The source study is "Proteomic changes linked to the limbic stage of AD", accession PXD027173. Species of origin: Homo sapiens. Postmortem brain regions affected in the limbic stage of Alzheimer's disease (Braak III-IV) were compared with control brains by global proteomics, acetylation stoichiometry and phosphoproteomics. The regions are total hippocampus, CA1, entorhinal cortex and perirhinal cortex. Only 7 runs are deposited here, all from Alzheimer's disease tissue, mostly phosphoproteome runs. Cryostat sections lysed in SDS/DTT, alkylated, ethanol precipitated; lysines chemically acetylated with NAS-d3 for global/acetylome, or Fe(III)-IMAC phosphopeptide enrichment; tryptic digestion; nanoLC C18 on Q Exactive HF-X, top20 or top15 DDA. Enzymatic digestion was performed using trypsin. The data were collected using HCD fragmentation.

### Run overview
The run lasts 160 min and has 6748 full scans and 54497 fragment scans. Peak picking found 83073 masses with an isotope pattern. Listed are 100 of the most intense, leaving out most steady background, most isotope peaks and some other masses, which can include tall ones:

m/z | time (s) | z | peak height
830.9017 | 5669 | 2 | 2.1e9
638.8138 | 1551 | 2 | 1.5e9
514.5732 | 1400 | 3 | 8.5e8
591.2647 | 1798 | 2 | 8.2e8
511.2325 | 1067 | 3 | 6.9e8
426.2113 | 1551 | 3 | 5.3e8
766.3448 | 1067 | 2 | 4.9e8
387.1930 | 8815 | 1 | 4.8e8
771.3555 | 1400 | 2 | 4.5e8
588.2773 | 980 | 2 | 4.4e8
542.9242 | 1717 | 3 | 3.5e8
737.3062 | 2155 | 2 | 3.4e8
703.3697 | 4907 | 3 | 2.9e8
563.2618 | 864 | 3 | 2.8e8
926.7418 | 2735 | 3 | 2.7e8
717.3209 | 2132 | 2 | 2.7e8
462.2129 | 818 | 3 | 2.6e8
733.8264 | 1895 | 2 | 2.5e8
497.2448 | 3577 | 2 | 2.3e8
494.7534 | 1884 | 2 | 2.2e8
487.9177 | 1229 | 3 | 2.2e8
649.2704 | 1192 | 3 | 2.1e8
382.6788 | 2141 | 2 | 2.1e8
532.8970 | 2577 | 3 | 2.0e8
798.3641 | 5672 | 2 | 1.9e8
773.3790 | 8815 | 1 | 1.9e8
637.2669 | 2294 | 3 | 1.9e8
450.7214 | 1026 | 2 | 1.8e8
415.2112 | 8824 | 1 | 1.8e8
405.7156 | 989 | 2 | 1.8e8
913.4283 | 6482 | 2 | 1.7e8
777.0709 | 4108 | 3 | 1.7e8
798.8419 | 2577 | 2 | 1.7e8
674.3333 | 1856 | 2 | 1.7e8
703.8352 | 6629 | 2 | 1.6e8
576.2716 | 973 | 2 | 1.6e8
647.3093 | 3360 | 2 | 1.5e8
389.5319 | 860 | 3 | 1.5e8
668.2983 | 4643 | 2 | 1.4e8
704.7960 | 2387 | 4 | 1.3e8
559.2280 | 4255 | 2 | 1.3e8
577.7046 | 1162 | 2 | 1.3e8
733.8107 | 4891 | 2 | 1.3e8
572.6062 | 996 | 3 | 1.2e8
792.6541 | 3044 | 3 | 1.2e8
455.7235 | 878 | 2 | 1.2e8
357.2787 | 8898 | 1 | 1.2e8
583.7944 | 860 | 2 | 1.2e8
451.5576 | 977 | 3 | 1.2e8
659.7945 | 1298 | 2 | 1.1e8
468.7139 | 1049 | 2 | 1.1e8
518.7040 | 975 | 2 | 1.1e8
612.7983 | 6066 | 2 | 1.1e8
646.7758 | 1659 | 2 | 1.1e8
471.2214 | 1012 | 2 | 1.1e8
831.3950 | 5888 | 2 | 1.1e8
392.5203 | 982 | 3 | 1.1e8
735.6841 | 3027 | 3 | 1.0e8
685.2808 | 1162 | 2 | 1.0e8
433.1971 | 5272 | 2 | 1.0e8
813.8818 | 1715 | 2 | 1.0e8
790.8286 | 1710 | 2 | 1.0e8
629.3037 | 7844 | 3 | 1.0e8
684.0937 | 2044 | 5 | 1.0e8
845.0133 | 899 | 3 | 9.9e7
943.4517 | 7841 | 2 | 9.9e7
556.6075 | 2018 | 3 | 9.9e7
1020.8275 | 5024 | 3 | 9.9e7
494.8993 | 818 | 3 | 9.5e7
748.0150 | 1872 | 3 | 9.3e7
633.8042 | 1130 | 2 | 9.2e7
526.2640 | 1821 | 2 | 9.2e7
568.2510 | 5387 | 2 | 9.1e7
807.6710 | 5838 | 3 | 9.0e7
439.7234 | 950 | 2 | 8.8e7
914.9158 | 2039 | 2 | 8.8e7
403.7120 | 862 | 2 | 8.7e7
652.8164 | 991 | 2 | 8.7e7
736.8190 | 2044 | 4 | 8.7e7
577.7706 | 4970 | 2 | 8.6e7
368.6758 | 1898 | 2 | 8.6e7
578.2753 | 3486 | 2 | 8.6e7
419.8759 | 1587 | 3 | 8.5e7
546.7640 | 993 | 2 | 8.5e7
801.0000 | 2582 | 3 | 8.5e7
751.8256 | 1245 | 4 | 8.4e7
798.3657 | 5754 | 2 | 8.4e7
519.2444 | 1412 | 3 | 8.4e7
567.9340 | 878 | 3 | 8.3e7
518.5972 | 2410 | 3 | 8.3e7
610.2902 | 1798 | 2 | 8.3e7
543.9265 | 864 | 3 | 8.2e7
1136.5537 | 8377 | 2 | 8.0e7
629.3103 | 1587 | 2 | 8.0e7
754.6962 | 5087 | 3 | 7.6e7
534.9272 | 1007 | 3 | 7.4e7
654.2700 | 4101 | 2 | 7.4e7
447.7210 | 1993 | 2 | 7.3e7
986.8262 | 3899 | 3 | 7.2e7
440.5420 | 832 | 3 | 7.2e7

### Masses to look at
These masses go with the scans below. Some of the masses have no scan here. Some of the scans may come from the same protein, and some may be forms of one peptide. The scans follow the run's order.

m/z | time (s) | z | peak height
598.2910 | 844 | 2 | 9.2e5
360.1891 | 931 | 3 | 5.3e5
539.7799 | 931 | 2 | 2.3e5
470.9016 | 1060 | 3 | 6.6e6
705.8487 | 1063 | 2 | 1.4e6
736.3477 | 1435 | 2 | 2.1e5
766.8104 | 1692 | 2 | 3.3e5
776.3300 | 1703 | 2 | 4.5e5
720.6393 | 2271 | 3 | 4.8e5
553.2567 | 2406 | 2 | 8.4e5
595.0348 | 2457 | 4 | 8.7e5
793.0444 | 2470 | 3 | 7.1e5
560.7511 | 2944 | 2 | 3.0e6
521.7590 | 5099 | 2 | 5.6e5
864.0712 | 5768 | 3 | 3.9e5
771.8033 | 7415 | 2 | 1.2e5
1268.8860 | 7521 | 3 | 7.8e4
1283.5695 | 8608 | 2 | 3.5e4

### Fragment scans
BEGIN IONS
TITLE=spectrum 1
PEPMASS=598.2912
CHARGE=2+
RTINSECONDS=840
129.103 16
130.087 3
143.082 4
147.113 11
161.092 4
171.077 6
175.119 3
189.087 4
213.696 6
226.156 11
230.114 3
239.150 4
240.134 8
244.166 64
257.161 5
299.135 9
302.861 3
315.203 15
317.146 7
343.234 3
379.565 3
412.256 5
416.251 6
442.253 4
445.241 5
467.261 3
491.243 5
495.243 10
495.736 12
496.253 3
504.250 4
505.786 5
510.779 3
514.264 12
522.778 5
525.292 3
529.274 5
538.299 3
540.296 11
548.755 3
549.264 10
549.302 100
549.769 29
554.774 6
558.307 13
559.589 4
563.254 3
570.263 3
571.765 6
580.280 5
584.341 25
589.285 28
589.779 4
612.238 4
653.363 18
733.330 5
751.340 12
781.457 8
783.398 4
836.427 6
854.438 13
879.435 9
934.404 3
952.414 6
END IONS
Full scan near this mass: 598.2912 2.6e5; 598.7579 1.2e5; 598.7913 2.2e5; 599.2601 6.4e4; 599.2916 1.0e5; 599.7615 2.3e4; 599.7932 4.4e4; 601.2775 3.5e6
Possible sequences:
1) STQKS[Phospho]PATAPK, 99%
Fragment ions: [(147.11, "y1"), (244.17, "y2"), (315.20, "y3"), (416.25, "y4"), (584.34, "y6"), (751.34, "y7"), (879.44, "y8"), (504.25, "y9++"), (554.77, "y10++"), (189.09, "b2"), (317.15, "b3"), (445.24, "b4"), (612.24, "b5"), (952.41, "b9"), (129.10, "y1-H2O"), (130.09, "y1-NH3"), (226.16, "y2-H2O"), (653.36, "y7-H3PO4"), (733.33, "y7-H2O"), (781.46, "y8-H3PO4"), (495.24, "y9-H2O++"), (495.74, "y9-NH3++"), (505.79, "y10-H3PO4++"), (171.08, "b2-H2O"), (299.14, "b3-H2O"), (514.26, "b5-H3PO4"), (783.40, "b8-H3PO4"), (854.44, "b9-H3PO4"), (934.40, "b9-H2O"), (161.09, "a2"), (549.30, "parent-H3PO4++"), (589.29, "parent-H2O++"), (589.78, "parent-NH3++"), (230.11, "int. TQ"), (257.16, "int. QK")]

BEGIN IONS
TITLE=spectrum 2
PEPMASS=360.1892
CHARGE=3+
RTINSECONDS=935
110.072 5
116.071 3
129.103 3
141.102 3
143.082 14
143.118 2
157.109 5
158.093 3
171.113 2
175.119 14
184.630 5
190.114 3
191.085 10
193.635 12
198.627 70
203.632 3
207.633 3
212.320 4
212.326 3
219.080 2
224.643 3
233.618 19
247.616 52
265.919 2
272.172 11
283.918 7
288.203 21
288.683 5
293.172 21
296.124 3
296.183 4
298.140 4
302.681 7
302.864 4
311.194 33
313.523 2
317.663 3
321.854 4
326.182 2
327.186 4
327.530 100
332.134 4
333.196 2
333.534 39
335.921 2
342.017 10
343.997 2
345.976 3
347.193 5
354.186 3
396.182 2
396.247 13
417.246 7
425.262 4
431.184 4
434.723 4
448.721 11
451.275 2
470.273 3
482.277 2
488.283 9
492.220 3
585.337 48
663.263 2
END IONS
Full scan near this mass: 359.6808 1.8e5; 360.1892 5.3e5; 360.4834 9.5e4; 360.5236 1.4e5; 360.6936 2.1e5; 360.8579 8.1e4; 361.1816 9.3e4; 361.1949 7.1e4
Possible sequences:
1) RRT[Phospho]PAEIR, 99%
Fragment ions: [(175.12, "y1"), (288.20, "y2"), (417.25, "y3"), (488.28, "y4"), (585.34, "y5"), (293.17, "y5++"), (157.11, "b2++"), (247.62, "b3++"), (396.18, "b6++"), (158.09, "y1-NH3"), (470.27, "y4-H2O"), (296.18, "b2-NH3"), (396.25, "b3-H3PO4"), (198.63, "b3-H3PO4++"), (347.19, "b6-H3PO4++"), (327.53, "parent-H3PO4+++"), (354.19, "parent-H2O+++"), (298.14, "int. PAE")]

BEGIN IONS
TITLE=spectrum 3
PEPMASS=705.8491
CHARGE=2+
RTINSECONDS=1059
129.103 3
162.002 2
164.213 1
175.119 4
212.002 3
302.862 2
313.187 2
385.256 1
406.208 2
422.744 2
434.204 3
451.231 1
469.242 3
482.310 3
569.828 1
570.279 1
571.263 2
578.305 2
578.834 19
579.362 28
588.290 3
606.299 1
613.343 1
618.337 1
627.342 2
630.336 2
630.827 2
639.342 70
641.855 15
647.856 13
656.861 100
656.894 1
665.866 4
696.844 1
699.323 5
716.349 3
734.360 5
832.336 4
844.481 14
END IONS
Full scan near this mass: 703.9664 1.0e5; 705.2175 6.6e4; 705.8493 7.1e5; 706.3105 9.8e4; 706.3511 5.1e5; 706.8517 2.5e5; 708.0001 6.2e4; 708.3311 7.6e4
Possible sequences:
1) SS[Phospho]PSKHQPPPIR, 90%
2) SSPS[Phospho]KHQPPPIR, 5%
Fragment ions (top candidate): [(175.12, "y1"), (385.26, "y3"), (482.31, "y4"), (579.36, "y5"), (844.48, "y7"), (422.74, "y7++"), (578.83, "y10++"), (832.34, "b7"), (569.83, "y10-H2O++"), (613.34, "y11-H3PO4++"), (469.24, "b5-H3PO4"), (606.30, "b6-H3PO4"), (734.36, "b7-H3PO4"), (656.86, "parent-H3PO4++"), (696.84, "parent-H2O++"), (313.19, "int. PSK"), (578.31, "int. PSKHQ")]

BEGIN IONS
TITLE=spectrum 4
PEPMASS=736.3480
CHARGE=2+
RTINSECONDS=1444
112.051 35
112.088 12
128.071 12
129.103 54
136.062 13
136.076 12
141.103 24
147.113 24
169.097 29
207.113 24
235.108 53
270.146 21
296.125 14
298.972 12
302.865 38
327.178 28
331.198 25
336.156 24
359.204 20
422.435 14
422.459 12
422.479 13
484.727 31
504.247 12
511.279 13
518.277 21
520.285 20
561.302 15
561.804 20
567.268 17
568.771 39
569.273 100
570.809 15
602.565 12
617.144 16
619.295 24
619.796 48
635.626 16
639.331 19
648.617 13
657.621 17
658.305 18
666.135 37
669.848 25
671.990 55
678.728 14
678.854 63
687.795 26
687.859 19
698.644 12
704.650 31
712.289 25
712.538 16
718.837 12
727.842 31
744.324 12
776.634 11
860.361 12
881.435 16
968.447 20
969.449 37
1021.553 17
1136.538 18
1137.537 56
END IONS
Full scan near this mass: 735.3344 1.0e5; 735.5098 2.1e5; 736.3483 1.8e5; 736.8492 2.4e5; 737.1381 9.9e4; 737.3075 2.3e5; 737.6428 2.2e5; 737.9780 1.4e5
Possible sequences:
1) YATPAPSAKSS[Phospho]PSK, 40%
2) YATPAPSAKS[Phospho]SPSK, 40%
3) YATPAPS[Phospho]AKSSPSK, 10%
Fragment ions (top candidate): [(147.11, "y1"), (331.20, "y3"), (968.45, "y9"), (484.73, "y9++"), (1136.54, "y11"), (568.77, "y11++"), (619.30, "y12++"), (235.11, "b2"), (336.16, "b3"), (504.25, "b5"), (129.10, "y1-H2O"), (207.11, "a2"), (270.15, "int. ATP"), (136.08, "Y immonium")]

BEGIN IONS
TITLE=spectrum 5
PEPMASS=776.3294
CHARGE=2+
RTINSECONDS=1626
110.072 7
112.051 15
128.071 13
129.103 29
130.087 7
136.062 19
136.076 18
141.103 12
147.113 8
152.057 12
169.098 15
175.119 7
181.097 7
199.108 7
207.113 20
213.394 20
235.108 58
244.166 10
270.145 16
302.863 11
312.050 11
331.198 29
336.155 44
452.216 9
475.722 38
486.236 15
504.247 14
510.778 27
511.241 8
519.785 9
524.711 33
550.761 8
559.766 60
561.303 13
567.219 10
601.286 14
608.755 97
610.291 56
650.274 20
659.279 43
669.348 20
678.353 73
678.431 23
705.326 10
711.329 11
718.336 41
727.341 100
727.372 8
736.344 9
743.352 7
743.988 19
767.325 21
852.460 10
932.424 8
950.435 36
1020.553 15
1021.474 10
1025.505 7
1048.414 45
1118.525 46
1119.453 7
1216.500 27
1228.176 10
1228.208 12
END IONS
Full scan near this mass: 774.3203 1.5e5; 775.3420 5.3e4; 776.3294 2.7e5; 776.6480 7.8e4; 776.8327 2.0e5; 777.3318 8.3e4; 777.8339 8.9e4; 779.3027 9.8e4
Possible sequences:
1) YATPAPSAKS[Phospho]S[Phospho]PSK, 85%
2) anything else, 15%
Fragment ions: [(147.11, "y1"), (331.20, "y3"), (1048.41, "y9"), (524.71, "y9++"), (1119.45, "y10"), (1216.50, "y11"), (608.76, "y11++"), (659.28, "y12++"), (235.11, "b2"), (336.16, "b3"), (504.25, "b5"), (129.10, "y1-H2O"), (130.09, "y1-NH3"), (567.22, "y5-H3PO4"), (950.44, "y9-H3PO4"), (475.72, "y9-H3PO4++"), (1021.47, "y10-H3PO4"), (511.24, "y10-H3PO4++"), (1118.53, "y11-H3PO4"), (559.77, "y11-H3PO4++"), (610.29, "y12-H3PO4++"), (650.27, "y12-H2O++"), (486.24, "b5-H2O"), (207.11, "a2"), (727.34, "parent-H3PO4++"), (767.33, "parent-H2O++"), (141.10, "int. PA-CO"), (169.10, "int. PA"), (181.10, "int. TP-H2O"), (199.11, "int. TP"), (270.15, "int. ATP"), (136.08, "Y immonium")]

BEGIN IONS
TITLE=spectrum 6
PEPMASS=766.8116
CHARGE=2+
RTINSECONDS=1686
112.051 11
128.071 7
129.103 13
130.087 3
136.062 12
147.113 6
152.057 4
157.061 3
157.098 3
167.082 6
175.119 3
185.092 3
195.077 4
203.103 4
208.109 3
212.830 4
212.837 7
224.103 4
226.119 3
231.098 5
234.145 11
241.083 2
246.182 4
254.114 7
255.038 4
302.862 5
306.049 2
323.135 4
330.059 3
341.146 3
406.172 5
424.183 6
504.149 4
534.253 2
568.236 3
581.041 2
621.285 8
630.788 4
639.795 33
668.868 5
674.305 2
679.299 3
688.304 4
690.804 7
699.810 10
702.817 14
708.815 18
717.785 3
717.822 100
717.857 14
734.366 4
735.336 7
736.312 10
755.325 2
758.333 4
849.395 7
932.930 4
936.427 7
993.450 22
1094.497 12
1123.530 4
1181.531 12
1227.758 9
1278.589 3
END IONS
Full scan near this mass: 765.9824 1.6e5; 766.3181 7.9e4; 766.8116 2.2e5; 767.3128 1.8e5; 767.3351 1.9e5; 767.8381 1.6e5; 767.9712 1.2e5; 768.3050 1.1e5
Possible sequences:
1) SS[Phospho]PSTGSLDSGNESK, 95%
2) S[Phospho]SPSTGSLDSGNESK, 5%
Fragment ions (top candidate): [(147.11, "y1"), (234.15, "y2"), (534.25, "y5"), (621.29, "y6"), (736.31, "y7"), (849.40, "y8"), (936.43, "y9"), (993.45, "y10"), (1094.50, "y11"), (1181.53, "y12"), (1278.59, "y13"), (639.80, "y13++"), (255.04, "b2"), (129.10, "y1-H2O"), (130.09, "y1-NH3"), (630.79, "y13-H2O++"), (674.31, "y14-H3PO4++"), (157.06, "b2-H3PO4"), (254.11, "b3-H3PO4"), (341.15, "b4-H3PO4"), (717.82, "parent-H3PO4++"), (157.10, "int. PS-CO"), (167.08, "int. PS-H2O"), (185.09, "int. PS")]

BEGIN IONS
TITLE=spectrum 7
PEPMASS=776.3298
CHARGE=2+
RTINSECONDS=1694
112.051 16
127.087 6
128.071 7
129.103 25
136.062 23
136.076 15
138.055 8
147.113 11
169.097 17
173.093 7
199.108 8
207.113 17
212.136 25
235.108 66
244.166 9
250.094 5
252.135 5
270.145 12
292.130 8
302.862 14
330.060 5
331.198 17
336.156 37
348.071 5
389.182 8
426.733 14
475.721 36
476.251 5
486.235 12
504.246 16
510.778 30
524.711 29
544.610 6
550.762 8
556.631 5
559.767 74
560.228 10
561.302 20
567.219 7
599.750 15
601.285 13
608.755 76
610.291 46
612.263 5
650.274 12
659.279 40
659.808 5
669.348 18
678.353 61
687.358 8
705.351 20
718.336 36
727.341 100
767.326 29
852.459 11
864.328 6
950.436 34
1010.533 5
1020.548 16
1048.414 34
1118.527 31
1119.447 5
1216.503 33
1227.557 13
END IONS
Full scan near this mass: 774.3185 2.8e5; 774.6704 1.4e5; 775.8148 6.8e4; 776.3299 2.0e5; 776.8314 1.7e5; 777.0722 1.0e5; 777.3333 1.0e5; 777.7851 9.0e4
The same precursor as scan 5. Recurring here: that scan's y1, y3, y9, y9++, y10, y11, y11++ and y12++.
Possible sequences:
1) YATPAPSAKS[Phospho]S[Phospho]PSK, 90%
Fragment ions: [(147.11, "y1"), (331.20, "y3"), (864.33, "y7"), (1048.41, "y9"), (524.71, "y9++"), (1119.45, "y10"), (560.23, "y10++"), (1216.50, "y11"), (608.76, "y11++"), (659.28, "y12++"), (235.11, "b2"), (336.16, "b3"), (504.25, "b5"), (129.10, "y1-H2O"), (567.22, "y5-H3PO4"), (950.44, "y9-H3PO4"), (475.72, "y9-H3PO4++"), (1118.53, "y11-H3PO4"), (559.77, "y11-H3PO4++"), (599.75, "y11-H2O++"), (610.29, "y12-H3PO4++"), (650.27, "y12-H2O++"), (486.24, "b5-H2O"), (207.11, "a2"), (476.25, "a5"), (727.34, "parent-H3PO4++"), (767.33, "parent-H2O++"), (169.10, "int. PA"), (173.09, "int. AT"), (199.11, "int. TP"), (252.14, "int. ATP-H2O"), (270.15, "int. ATP"), (136.08, "Y immonium")]

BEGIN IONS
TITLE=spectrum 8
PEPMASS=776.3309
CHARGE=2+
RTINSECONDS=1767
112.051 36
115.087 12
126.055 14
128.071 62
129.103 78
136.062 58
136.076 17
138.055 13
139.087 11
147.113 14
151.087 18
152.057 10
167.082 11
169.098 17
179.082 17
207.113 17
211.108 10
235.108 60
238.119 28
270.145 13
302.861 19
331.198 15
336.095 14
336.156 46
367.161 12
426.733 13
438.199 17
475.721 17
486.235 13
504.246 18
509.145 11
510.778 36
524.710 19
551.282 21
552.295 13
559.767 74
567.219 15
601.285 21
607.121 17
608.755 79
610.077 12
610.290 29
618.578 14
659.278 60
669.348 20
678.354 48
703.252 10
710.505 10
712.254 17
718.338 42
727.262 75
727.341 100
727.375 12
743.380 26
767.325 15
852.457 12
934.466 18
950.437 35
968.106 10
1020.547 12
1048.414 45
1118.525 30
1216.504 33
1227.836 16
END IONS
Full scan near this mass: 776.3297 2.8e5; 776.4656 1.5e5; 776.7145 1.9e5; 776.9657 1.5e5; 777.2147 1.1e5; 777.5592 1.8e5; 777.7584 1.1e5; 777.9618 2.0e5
The same precursor as scan 7. Recurring here: that scan's b5, y1, y3, y9, y9++, y11, y11++ and y12++.
Possible sequences:
1) YATPAPSAKS[Phospho]S[Phospho]PSK, 80%
2) anything else, 20%
Fragment ions: [(147.11, "y1"), (331.20, "y3"), (1048.41, "y9"), (524.71, "y9++"), (1216.50, "y11"), (608.76, "y11++"), (659.28, "y12++"), (235.11, "b2"), (336.16, "b3"), (504.25, "b5"), (129.10, "y1-H2O"), (567.22, "y5-H3PO4"), (950.44, "y9-H3PO4"), (475.72, "y9-H3PO4++"), (1118.53, "y11-H3PO4"), (559.77, "y11-H3PO4++"), (610.29, "y12-H3PO4++"), (486.24, "b5-H2O"), (207.11, "a2"), (727.34, "parent-H3PO4++"), (767.33, "parent-H2O++"), (169.10, "int. PA"), (270.15, "int. ATP"), (136.08, "Y immonium")]

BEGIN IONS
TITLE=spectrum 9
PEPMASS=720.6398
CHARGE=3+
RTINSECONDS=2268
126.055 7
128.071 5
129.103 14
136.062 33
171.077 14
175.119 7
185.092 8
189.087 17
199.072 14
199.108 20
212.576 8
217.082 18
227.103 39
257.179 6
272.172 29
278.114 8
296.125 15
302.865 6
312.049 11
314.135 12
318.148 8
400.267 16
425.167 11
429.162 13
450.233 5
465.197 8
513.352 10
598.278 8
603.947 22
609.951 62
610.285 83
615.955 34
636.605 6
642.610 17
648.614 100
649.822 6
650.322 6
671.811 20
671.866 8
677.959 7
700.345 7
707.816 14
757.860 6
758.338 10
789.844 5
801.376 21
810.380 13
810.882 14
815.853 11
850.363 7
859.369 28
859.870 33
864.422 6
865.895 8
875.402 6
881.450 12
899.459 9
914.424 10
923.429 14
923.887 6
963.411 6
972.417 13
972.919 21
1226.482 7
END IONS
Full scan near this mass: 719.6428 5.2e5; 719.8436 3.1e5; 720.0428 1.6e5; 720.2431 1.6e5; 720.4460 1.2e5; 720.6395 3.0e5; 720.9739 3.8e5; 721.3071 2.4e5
Possible sequences:
1) ESPESDTGSATTS[Phospho]SDDIKPR, 50%
2) ESPESDTGSATTSS[Phospho]DDIKPR, 45%
Fragment ions (top candidate): [(175.12, "y1"), (272.17, "y2"), (400.27, "y3"), (513.35, "y4"), (257.18, "y4++"), (707.82, "y13++"), (758.34, "y14++"), (815.85, "y15++"), (859.37, "y16++"), (923.89, "y17++"), (972.42, "y18++"), (648.61, "y18+++"), (217.08, "b2"), (314.14, "b3"), (899.46, "y8-H3PO4"), (450.23, "y8-H3PO4++"), (810.38, "y16-H3PO4++"), (850.36, "y16-H2O++"), (923.43, "y18-H3PO4++"), (963.41, "y18-H2O++"), (199.07, "b2-H2O"), (296.13, "b3-H2O"), (425.17, "b4-H2O"), (189.09, "a2"), (429.16, "int. PESD"), (810.88, "y16-H3PO4++ 13C"), (859.87, "y16++ 13C"), (972.92, "y18++ 13C")]

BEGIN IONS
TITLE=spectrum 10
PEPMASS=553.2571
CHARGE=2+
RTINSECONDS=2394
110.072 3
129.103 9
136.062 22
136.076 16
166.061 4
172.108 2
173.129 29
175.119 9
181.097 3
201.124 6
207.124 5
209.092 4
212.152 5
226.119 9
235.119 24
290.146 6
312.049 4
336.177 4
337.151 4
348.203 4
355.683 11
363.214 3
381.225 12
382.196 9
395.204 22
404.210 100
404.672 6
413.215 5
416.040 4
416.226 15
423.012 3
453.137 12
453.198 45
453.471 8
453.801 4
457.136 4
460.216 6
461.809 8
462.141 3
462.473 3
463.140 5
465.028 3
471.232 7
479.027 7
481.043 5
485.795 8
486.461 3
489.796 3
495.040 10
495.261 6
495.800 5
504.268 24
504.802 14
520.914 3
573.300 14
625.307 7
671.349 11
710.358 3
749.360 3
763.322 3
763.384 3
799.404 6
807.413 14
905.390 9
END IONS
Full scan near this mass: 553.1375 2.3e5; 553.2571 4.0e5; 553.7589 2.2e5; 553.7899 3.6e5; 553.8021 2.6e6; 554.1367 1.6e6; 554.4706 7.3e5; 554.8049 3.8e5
Possible sequences:
1) SIPHITS[Phospho]DR, 75%
2) SIPHIT[Phospho]SDR, 25%
Fragment ions (top candidate): [(175.12, "y1"), (290.15, "y2"), (404.67, "y6++"), (905.39, "y7"), (453.20, "y7++"), (201.12, "b2"), (460.22, "y4-H3PO4"), (573.30, "y5-H3PO4"), (710.36, "y6-H3PO4"), (355.68, "y6-H3PO4++"), (807.41, "y7-H3PO4"), (404.21, "y7-H3PO4++"), (173.13, "a2"), (504.27, "parent-H3PO4++"), (207.12, "int. PH-CO"), (235.12, "int. PH"), (348.20, "int. IPH"), (110.07, "H immonium")]

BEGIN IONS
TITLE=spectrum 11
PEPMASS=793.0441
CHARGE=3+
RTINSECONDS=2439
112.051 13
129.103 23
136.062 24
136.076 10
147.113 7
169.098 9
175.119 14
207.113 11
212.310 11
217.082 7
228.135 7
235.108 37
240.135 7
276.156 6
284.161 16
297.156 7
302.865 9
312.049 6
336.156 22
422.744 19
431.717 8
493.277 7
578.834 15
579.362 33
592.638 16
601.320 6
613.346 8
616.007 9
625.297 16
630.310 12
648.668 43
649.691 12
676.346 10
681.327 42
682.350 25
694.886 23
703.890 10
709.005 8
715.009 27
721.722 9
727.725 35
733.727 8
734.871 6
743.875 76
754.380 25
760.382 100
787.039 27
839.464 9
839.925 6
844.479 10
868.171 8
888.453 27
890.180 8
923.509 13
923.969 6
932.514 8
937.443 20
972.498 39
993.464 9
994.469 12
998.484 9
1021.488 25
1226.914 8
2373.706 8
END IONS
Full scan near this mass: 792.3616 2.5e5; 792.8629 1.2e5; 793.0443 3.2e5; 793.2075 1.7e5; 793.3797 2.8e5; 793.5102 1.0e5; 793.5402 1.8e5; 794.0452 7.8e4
Compared with scan 7, this peptide measures about 825.47 Da heavier. The peaks in common include scan 7's b2 and b3. Moved by the same mass, divided by the ion's charge: scan 7's y9++ to 937.44 (y16++ here), y11++ to 1021.49 (y18++ here).
Possible sequences:
1) YATPAPSAKS[Phospho]S[Phospho]PSKHQPPPIR, 75%
2) YATPAPS[Phospho]AKSS[Phospho]PSKHQPPPIR, 20%
Fragment ions (top candidate): [(175.12, "y1"), (579.36, "y5"), (844.48, "y7"), (422.74, "y7++"), (578.83, "y10++"), (937.44, "y16++"), (1021.49, "y18++"), (681.33, "y18+++"), (715.01, "y19+++"), (235.11, "b2"), (336.16, "b3"), (613.35, "y11-H3PO4++"), (839.93, "y15-H3PO4++"), (888.45, "y16-H3PO4++"), (923.97, "y17-H3PO4++"), (972.50, "y18-H3PO4++"), (207.11, "a2"), (760.38, "parent-H3PO4+++"), (787.04, "parent-H2O+++"), (136.08, "Y immonium")]

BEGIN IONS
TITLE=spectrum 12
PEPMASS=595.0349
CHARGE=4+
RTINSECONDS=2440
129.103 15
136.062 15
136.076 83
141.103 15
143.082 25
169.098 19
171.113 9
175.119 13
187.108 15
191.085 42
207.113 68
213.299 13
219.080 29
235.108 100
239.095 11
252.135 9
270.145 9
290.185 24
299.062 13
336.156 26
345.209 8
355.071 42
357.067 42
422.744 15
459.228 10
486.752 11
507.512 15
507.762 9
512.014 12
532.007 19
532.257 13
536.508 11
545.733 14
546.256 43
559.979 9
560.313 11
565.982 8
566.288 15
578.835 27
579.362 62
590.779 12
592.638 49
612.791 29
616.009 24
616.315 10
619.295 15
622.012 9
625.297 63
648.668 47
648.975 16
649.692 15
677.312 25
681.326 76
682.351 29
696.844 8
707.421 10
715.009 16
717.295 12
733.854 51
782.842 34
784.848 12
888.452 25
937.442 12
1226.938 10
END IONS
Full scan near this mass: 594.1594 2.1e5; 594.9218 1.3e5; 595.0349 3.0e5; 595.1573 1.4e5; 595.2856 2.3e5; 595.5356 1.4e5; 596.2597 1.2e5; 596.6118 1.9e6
Against scan 7, this peptide measures about 825.47 Da heavier. Shared peaks include that scan's b2 and b3. Moved by the same mass, divided by the ion's charge: that scan's y9++ to 937.44 (y16++ here).
Possible sequences:
1) YATPAPSAKS[Phospho]S[Phospho]PSKHQPPPIR, 85%
2) anything else, 15%
Fragment ions: [(175.12, "y1"), (579.36, "y5"), (290.19, "y5++"), (707.42, "y6"), (422.74, "y7++"), (578.84, "y10++"), (937.44, "y16++"), (625.30, "y16+++"), (648.98, "y17+++"), (681.33, "y18+++"), (715.01, "y19+++"), (536.51, "y19++++"), (235.11, "b2"), (336.16, "b3"), (696.84, "y12-H3PO4++"), (888.45, "y16-H3PO4++"), (207.11, "a2"), (590.78, "parent-NH3++++"), (141.10, "int. PA-CO"), (169.10, "int. PA"), (252.14, "int. ATP-H2O"), (270.15, "int. ATP"), (136.08, "Y immonium")]

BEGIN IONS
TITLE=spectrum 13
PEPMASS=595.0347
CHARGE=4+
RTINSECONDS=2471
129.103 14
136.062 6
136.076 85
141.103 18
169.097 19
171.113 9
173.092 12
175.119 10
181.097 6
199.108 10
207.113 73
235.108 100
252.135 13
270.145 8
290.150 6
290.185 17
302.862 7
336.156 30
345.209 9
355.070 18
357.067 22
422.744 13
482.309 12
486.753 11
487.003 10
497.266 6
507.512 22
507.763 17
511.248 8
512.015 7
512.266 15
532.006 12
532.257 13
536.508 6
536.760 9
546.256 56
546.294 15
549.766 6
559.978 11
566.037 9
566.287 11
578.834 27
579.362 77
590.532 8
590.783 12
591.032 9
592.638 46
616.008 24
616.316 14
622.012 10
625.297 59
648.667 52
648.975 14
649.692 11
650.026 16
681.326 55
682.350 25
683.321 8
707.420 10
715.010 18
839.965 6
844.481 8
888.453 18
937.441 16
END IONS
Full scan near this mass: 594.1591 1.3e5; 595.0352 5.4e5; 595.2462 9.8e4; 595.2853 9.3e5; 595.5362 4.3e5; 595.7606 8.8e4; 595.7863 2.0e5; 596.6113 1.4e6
The same precursor as scan 12. Recurring here: scan 12's y7++, y10++, y16++, y16+++, y17+++, y18+++, y19+++ and y19++++.
Possible sequences:
1) YATPAPSAKS[Phospho]S[Phospho]PSKHQPPPIR, 50%
2) YATPAPS[Phospho]AKSS[Phospho]PSKHQPPPIR, 30%
3) YATPAPS[Phospho]AKS[Phospho]SPSKHQPPPIR, 10%
Fragment ions (top candidate): [(175.12, "y1"), (482.31, "y4"), (579.36, "y5"), (290.19, "y5++"), (707.42, "y6"), (844.48, "y7"), (422.74, "y7++"), (578.83, "y10++"), (937.44, "y16++"), (625.30, "y16+++"), (648.98, "y17+++"), (681.33, "y18+++"), (511.25, "y18++++"), (715.01, "y19+++"), (536.51, "y19++++"), (235.11, "b2"), (336.16, "b3"), (888.45, "y16-H3PO4++"), (207.11, "a2"), (590.53, "parent-H2O++++"), (590.78, "parent-NH3++++"), (141.10, "int. PA-CO"), (169.10, "int. PA"), (171.11, "int. TP-CO"), (173.09, "int. AT"), (181.10, "int. TP-H2O"), (199.11, "int. TP"), (252.14, "int. ATP-H2O"), (270.15, "int. ATP"), (136.08, "Y immonium"), (536.76, "y19++++ 13C"), (591.03, "parent-NH3++++ 13C")]

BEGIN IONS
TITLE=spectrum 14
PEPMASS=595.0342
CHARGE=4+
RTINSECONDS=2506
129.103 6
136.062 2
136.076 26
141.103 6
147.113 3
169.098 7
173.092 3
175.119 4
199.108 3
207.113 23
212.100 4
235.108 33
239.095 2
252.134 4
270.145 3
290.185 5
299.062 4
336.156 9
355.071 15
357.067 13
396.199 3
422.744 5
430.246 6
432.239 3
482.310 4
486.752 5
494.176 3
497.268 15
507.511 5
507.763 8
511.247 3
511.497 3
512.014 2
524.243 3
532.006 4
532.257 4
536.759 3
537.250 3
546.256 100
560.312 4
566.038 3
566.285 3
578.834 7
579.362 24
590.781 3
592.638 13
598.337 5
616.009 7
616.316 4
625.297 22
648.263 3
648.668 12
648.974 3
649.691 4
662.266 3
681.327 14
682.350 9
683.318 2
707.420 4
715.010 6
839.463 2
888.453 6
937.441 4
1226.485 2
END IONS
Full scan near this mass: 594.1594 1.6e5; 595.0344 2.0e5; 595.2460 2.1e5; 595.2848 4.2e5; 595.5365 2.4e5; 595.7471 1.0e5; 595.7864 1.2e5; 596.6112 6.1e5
Possible sequences:
1) YATPAPSAKS[Phospho]S[Phospho]PSKHQPPPIR, 50%
2) YATPAPS[Phospho]AKSS[Phospho]PSKHQPPPIR, 35%
3) YATPAPS[Phospho]AKS[Phospho]SPSKHQPPPIR, 10%
Fragment ions (top candidate): [(175.12, "y1"), (482.31, "y4"), (579.36, "y5"), (290.19, "y5++"), (707.42, "y6"), (422.74, "y7++"), (578.83, "y10++"), (937.44, "y16++"), (625.30, "y16+++"), (648.97, "y17+++"), (681.33, "y18+++"), (511.25, "y18++++"), (715.01, "y19+++"), (235.11, "b2"), (336.16, "b3"), (888.45, "y16-H3PO4++"), (207.11, "a2"), (590.78, "parent-NH3++++"), (252.13, "int. ATP-H2O"), (270.15, "int. ATP"), (136.08, "Y immonium"), (511.50, "y18++++ 13C")]

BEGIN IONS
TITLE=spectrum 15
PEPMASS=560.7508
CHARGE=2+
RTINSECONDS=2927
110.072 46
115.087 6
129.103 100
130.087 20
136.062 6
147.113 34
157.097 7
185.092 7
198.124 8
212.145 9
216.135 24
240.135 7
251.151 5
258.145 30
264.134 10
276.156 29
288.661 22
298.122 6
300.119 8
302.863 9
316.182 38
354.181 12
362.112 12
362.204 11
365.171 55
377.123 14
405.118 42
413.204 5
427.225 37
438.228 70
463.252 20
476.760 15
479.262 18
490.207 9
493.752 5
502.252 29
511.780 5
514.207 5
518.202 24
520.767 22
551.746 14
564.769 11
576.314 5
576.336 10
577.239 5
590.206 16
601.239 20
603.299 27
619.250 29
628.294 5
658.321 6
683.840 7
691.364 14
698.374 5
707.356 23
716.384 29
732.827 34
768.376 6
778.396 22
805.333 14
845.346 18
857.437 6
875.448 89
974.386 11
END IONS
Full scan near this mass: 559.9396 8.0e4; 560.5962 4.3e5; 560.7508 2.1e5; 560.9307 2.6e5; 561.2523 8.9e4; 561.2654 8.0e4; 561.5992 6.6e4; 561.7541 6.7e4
Possible sequences:
1) FVS[Phospho]KSSEEK, 95%
Fragment ions: [(147.11, "y1"), (276.16, "y2"), (707.36, "y6"), (354.18, "y6++"), (845.35, "b7"), (974.39, "b8"), (129.10, "y1-H2O"), (130.09, "y1-NH3"), (258.15, "y2-H2O"), (875.45, "y8-H3PO4"), (438.23, "y8-H3PO4++"), (551.75, "parent-H2O++")]

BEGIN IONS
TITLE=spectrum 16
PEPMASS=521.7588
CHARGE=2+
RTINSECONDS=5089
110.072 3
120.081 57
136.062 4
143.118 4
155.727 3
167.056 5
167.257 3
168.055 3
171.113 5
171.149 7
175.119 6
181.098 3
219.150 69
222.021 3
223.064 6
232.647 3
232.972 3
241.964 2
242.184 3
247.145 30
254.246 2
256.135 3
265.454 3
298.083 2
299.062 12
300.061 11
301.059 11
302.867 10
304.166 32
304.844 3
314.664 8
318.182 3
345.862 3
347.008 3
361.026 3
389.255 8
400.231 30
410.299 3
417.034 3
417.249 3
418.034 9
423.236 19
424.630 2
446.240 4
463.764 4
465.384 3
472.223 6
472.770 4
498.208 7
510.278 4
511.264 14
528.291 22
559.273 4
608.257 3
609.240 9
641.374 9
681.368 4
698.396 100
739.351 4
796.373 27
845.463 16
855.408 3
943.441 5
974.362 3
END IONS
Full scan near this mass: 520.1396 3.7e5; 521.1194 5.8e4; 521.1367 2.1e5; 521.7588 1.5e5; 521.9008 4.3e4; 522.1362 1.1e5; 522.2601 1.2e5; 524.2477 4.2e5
Possible sequences:
1) VFGLQGVS[Phospho]R, 99%
Fragment ions: [(175.12, "y1"), (498.21, "y4"), (739.35, "y6"), (796.37, "y7"), (943.44, "y8"), (472.22, "y8++"), (247.15, "b2"), (304.17, "b3"), (417.25, "b4"), (400.23, "y4-H3PO4"), (608.26, "y5-H2O"), (609.24, "y5-NH3"), (641.37, "y6-H3PO4"), (698.40, "y7-H3PO4"), (845.46, "y8-H3PO4"), (423.24, "y8-H3PO4++"), (219.15, "a2"), (389.26, "a4"), (472.77, "parent-H3PO4++"), (143.12, "int. GL-CO"), (171.11, "int. GL"), (318.18, "int. FGL"), (446.24, "int. FGLQ"), (120.08, "F immonium")]

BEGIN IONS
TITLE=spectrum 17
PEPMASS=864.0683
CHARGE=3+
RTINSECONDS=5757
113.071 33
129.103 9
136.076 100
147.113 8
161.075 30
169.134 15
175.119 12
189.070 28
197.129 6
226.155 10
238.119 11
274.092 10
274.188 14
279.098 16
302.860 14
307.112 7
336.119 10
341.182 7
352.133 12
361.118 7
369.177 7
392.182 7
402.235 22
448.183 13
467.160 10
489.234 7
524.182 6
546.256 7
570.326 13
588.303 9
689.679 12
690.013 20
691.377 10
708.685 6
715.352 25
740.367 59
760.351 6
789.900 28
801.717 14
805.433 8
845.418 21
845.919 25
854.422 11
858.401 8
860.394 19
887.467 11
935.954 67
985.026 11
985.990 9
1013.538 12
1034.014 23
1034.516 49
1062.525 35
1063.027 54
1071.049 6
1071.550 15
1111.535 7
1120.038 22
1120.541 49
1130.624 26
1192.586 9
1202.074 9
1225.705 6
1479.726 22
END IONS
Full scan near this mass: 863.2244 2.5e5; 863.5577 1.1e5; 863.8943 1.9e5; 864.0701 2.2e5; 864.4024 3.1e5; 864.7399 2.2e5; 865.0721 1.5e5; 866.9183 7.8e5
Possible sequences:
1) GMYDGPVYEVPATPKYAT[Phospho]PAPSAK, 55%
2) GMYDGPVYEVPAT[Phospho]PKYATPAPSAK, 40%
Fragment ions (top candidate): [(147.11, "y1"), (402.24, "y4"), (570.33, "y6"), (1479.73, "y14"), (740.37, "y14++"), (789.90, "y15++"), (854.42, "y16++"), (935.95, "y17++"), (1034.01, "y19++"), (1062.53, "y20++"), (1120.04, "y21++"), (189.07, "b2"), (352.13, "b3"), (467.16, "b4"), (524.18, "b5"), (129.10, "y1-H2O"), (887.47, "y9-H3PO4"), (1192.59, "y11-H2O"), (691.38, "y14-H3PO4++"), (805.43, "y16-H3PO4++"), (845.42, "y16-H2O++"), (985.03, "y19-H3PO4++"), (1013.54, "y20-H3PO4++"), (1071.05, "y21-H3PO4++"), (1111.54, "y21-NH3++"), (161.08, "a2"), (858.40, "parent-NH3+++"), (169.13, "int. PV-CO"), (197.13, "int. PV"), (226.16, "int. PK"), (279.10, "int. YD"), (336.12, "int. YDG"), (369.18, "int. DGPV"), (392.18, "int. VYE"), (489.23, "int. PVYE"), (588.30, "int. PVYEV"), (136.08, "Y immonium"), (845.92, "y16-H2O++ 13C"), (1034.52, "y19++ 13C"), (1063.03, "y20++ 13C"), (1071.55, "y21-H3PO4++ 13C"), (1120.54, "y21++ 13C")]

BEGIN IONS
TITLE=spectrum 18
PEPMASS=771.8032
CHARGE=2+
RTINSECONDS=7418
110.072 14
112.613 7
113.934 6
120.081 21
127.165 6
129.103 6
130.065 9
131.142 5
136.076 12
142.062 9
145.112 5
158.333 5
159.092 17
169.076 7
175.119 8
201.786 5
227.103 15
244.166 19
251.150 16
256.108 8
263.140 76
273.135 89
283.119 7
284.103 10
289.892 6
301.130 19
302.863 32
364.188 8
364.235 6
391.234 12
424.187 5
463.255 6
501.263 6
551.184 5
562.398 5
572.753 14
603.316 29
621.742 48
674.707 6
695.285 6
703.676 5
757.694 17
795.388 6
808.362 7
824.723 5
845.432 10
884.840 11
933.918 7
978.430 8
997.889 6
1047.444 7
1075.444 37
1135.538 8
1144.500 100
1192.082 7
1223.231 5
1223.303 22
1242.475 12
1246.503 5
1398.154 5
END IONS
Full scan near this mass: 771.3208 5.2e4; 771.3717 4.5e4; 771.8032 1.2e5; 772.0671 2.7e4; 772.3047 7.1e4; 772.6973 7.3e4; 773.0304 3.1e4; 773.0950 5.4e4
Possible sequences:
1) NWPS[Phospho]DEMPDFPK, 99%
Fragment ions: [(244.17, "y2"), (391.23, "y3"), (603.32, "y5"), (978.43, "y8"), (1242.48, "y10"), (621.74, "y10++"), (301.13, "b2"), (129.10, "y1-H2O"), (1047.44, "y9-H3PO4"), (1144.50, "y10-H3PO4"), (572.75, "y10-H3PO4++"), (283.12, "b2-H2O"), (284.10, "b2-NH3"), (273.14, "a2"), (120.08, "F immonium"), (159.09, "W immonium")]

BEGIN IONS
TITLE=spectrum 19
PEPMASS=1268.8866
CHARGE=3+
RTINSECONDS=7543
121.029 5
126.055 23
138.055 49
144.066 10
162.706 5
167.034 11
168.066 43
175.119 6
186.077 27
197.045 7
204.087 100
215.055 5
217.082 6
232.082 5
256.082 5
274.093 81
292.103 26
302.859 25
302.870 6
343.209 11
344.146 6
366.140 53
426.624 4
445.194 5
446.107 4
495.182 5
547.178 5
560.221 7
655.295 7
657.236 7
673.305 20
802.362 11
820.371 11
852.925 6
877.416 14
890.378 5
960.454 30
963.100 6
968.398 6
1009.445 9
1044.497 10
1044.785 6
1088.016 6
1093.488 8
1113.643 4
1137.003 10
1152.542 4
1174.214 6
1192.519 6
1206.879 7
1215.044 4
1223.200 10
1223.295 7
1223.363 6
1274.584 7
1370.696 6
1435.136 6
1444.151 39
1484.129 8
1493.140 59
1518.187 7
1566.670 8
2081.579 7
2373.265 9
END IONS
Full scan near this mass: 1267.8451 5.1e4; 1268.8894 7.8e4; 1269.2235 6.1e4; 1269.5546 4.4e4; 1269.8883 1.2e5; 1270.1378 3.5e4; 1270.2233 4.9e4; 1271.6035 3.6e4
Possible sequences:
1) DTLDDLFPNEDEQSPAPS[Phospho]PGGGDVSGQHGGYEIPAR, 90%
Fragment ions: [(175.12, "y1"), (343.21, "y3"), (1370.70, "y13"), (877.42, "y18++"), (1009.45, "y20++"), (1093.49, "y22++"), (1137.00, "y23++"), (1493.14, "y29++"), (1566.67, "y30++"), (217.08, "b2"), (445.19, "b4"), (560.22, "b5"), (673.31, "b6"), (820.37, "b7"), (960.45, "y20-H3PO4++"), (1044.50, "y22-H3PO4++"), (1088.02, "y23-H3PO4++"), (1192.52, "y24-NH3++"), (1444.15, "y29-H3PO4++"), (1484.13, "y29-H2O++"), (655.30, "b6-H2O"), (802.36, "b7-H2O"), (344.15, "int. LDD")]

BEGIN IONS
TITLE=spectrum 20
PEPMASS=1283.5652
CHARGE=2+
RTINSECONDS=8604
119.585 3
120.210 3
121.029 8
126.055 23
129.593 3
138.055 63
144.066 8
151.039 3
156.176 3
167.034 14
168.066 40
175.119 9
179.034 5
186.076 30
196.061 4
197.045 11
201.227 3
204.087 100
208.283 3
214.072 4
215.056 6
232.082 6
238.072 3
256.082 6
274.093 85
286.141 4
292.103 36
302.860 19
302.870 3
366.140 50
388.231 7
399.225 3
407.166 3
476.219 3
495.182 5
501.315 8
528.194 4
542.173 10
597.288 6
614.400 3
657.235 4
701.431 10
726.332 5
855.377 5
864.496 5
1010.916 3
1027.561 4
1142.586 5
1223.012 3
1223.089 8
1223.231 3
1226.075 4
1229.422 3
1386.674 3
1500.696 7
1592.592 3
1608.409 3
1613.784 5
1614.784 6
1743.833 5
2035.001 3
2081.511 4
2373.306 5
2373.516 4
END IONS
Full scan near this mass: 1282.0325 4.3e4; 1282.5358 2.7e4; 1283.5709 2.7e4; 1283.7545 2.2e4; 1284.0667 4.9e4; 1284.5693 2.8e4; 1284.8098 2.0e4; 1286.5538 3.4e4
Possible sequences:
1) [Acetyl]-ATALS[Phospho]EEELDNEDYYSLLNVR, 90%
Fragment ions: [(175.12, "y1"), (388.23, "y3"), (501.32, "y4"), (614.40, "y5"), (701.43, "y6"), (864.50, "y7"), (1027.56, "y8"), (1142.59, "y9"), (1500.70, "y12"), (1613.78, "y13"), (286.14, "b3"), (399.23, "b4"), (597.29, "b6-H3PO4"), (726.33, "b7-H3PO4"), (855.38, "b8-H3PO4"), (1614.78, "y13 13C")]

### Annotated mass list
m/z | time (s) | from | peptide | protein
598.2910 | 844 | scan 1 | STQKS[Phospho]PATAPK | ARHGAP1
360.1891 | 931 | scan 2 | RRT[Phospho]PAEIR | DNAJC11
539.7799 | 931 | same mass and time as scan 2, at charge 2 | RRT[Phospho]PAEIR | DNAJC11
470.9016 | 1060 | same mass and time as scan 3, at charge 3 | SS[Phospho]PSKHQPPPIR (site uncertain) | CRMP1
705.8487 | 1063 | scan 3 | SS[Phospho]PSKHQPPPIR (site uncertain) | CRMP1
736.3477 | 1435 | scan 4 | YATPAPSAKSS[Phospho]PSK (site uncertain) | CRMP1
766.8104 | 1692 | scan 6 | SS[Phospho]PSTGSLDSGNESK (site uncertain) | ACAP2
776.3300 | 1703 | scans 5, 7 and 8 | YATPAPSAKS[Phospho]S[Phospho]PSK | CRMP1
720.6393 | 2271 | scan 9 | ESPESDTGSATTS[Phospho]SDDIKPR (site uncertain) | BTBD8
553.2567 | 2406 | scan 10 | SIPHITS[Phospho]DR (site uncertain) | CRMP1
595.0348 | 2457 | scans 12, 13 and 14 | YATPAPSAKS[Phospho]S[Phospho]PSKHQPPPIR | CRMP1
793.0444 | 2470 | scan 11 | YATPAPSAKS[Phospho]S[Phospho]PSKHQPPPIR (site uncertain) | CRMP1
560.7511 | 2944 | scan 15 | FVS[Phospho]KSSEEK | ACAP2
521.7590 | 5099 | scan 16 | VFGLQGVS[Phospho]R | CRMP1
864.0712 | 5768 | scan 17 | GMYDGPVYEVPATPKYAT[Phospho]PAPSAK (site uncertain) | CRMP1
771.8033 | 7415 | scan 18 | NWPS[Phospho]DEMPDFPK | ARHGAP1
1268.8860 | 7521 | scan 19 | DTLDDLFPNEDEQSPAPS[Phospho]PGGGDVSGQHGGYEIPAR | KLC2
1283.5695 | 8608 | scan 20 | [Acetyl]-ATALS[Phospho]EEELDNEDYYSLLNVR | DNAJC11

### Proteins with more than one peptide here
- Scans 1 and 18: 2 peptides of Rho GTPase-activating protein 1 (ARHGAP1, Q07960). These scans cover residues 32-43 and 219-229 of its 439 residues.
- Scans 2 and 20: 2 peptides of DnaJ homolog subfamily C member 11 (DNAJC11, Q9NVH1). These scans cover residues 2-22 and 97-104 of its 559 residues.
- Scans 3, 4, 5, 7, 10, 11, 12, 13, 14, 16 and 17: 6 peptides of Dihydropyrimidinase-related protein 1 (CRMP1, Q14194). These scans cover residues 8-16 and 488-532 of its 572 residues. Scan 8 may belong here too.
- Scans 6 and 15: 2 peptides of Arf-GAP with coiled-coil, ANK repeat and PH domain-containing protein 2 (ACAP2, Q15057). These scans cover residues 378-392 and 529-537 of its 778 residues.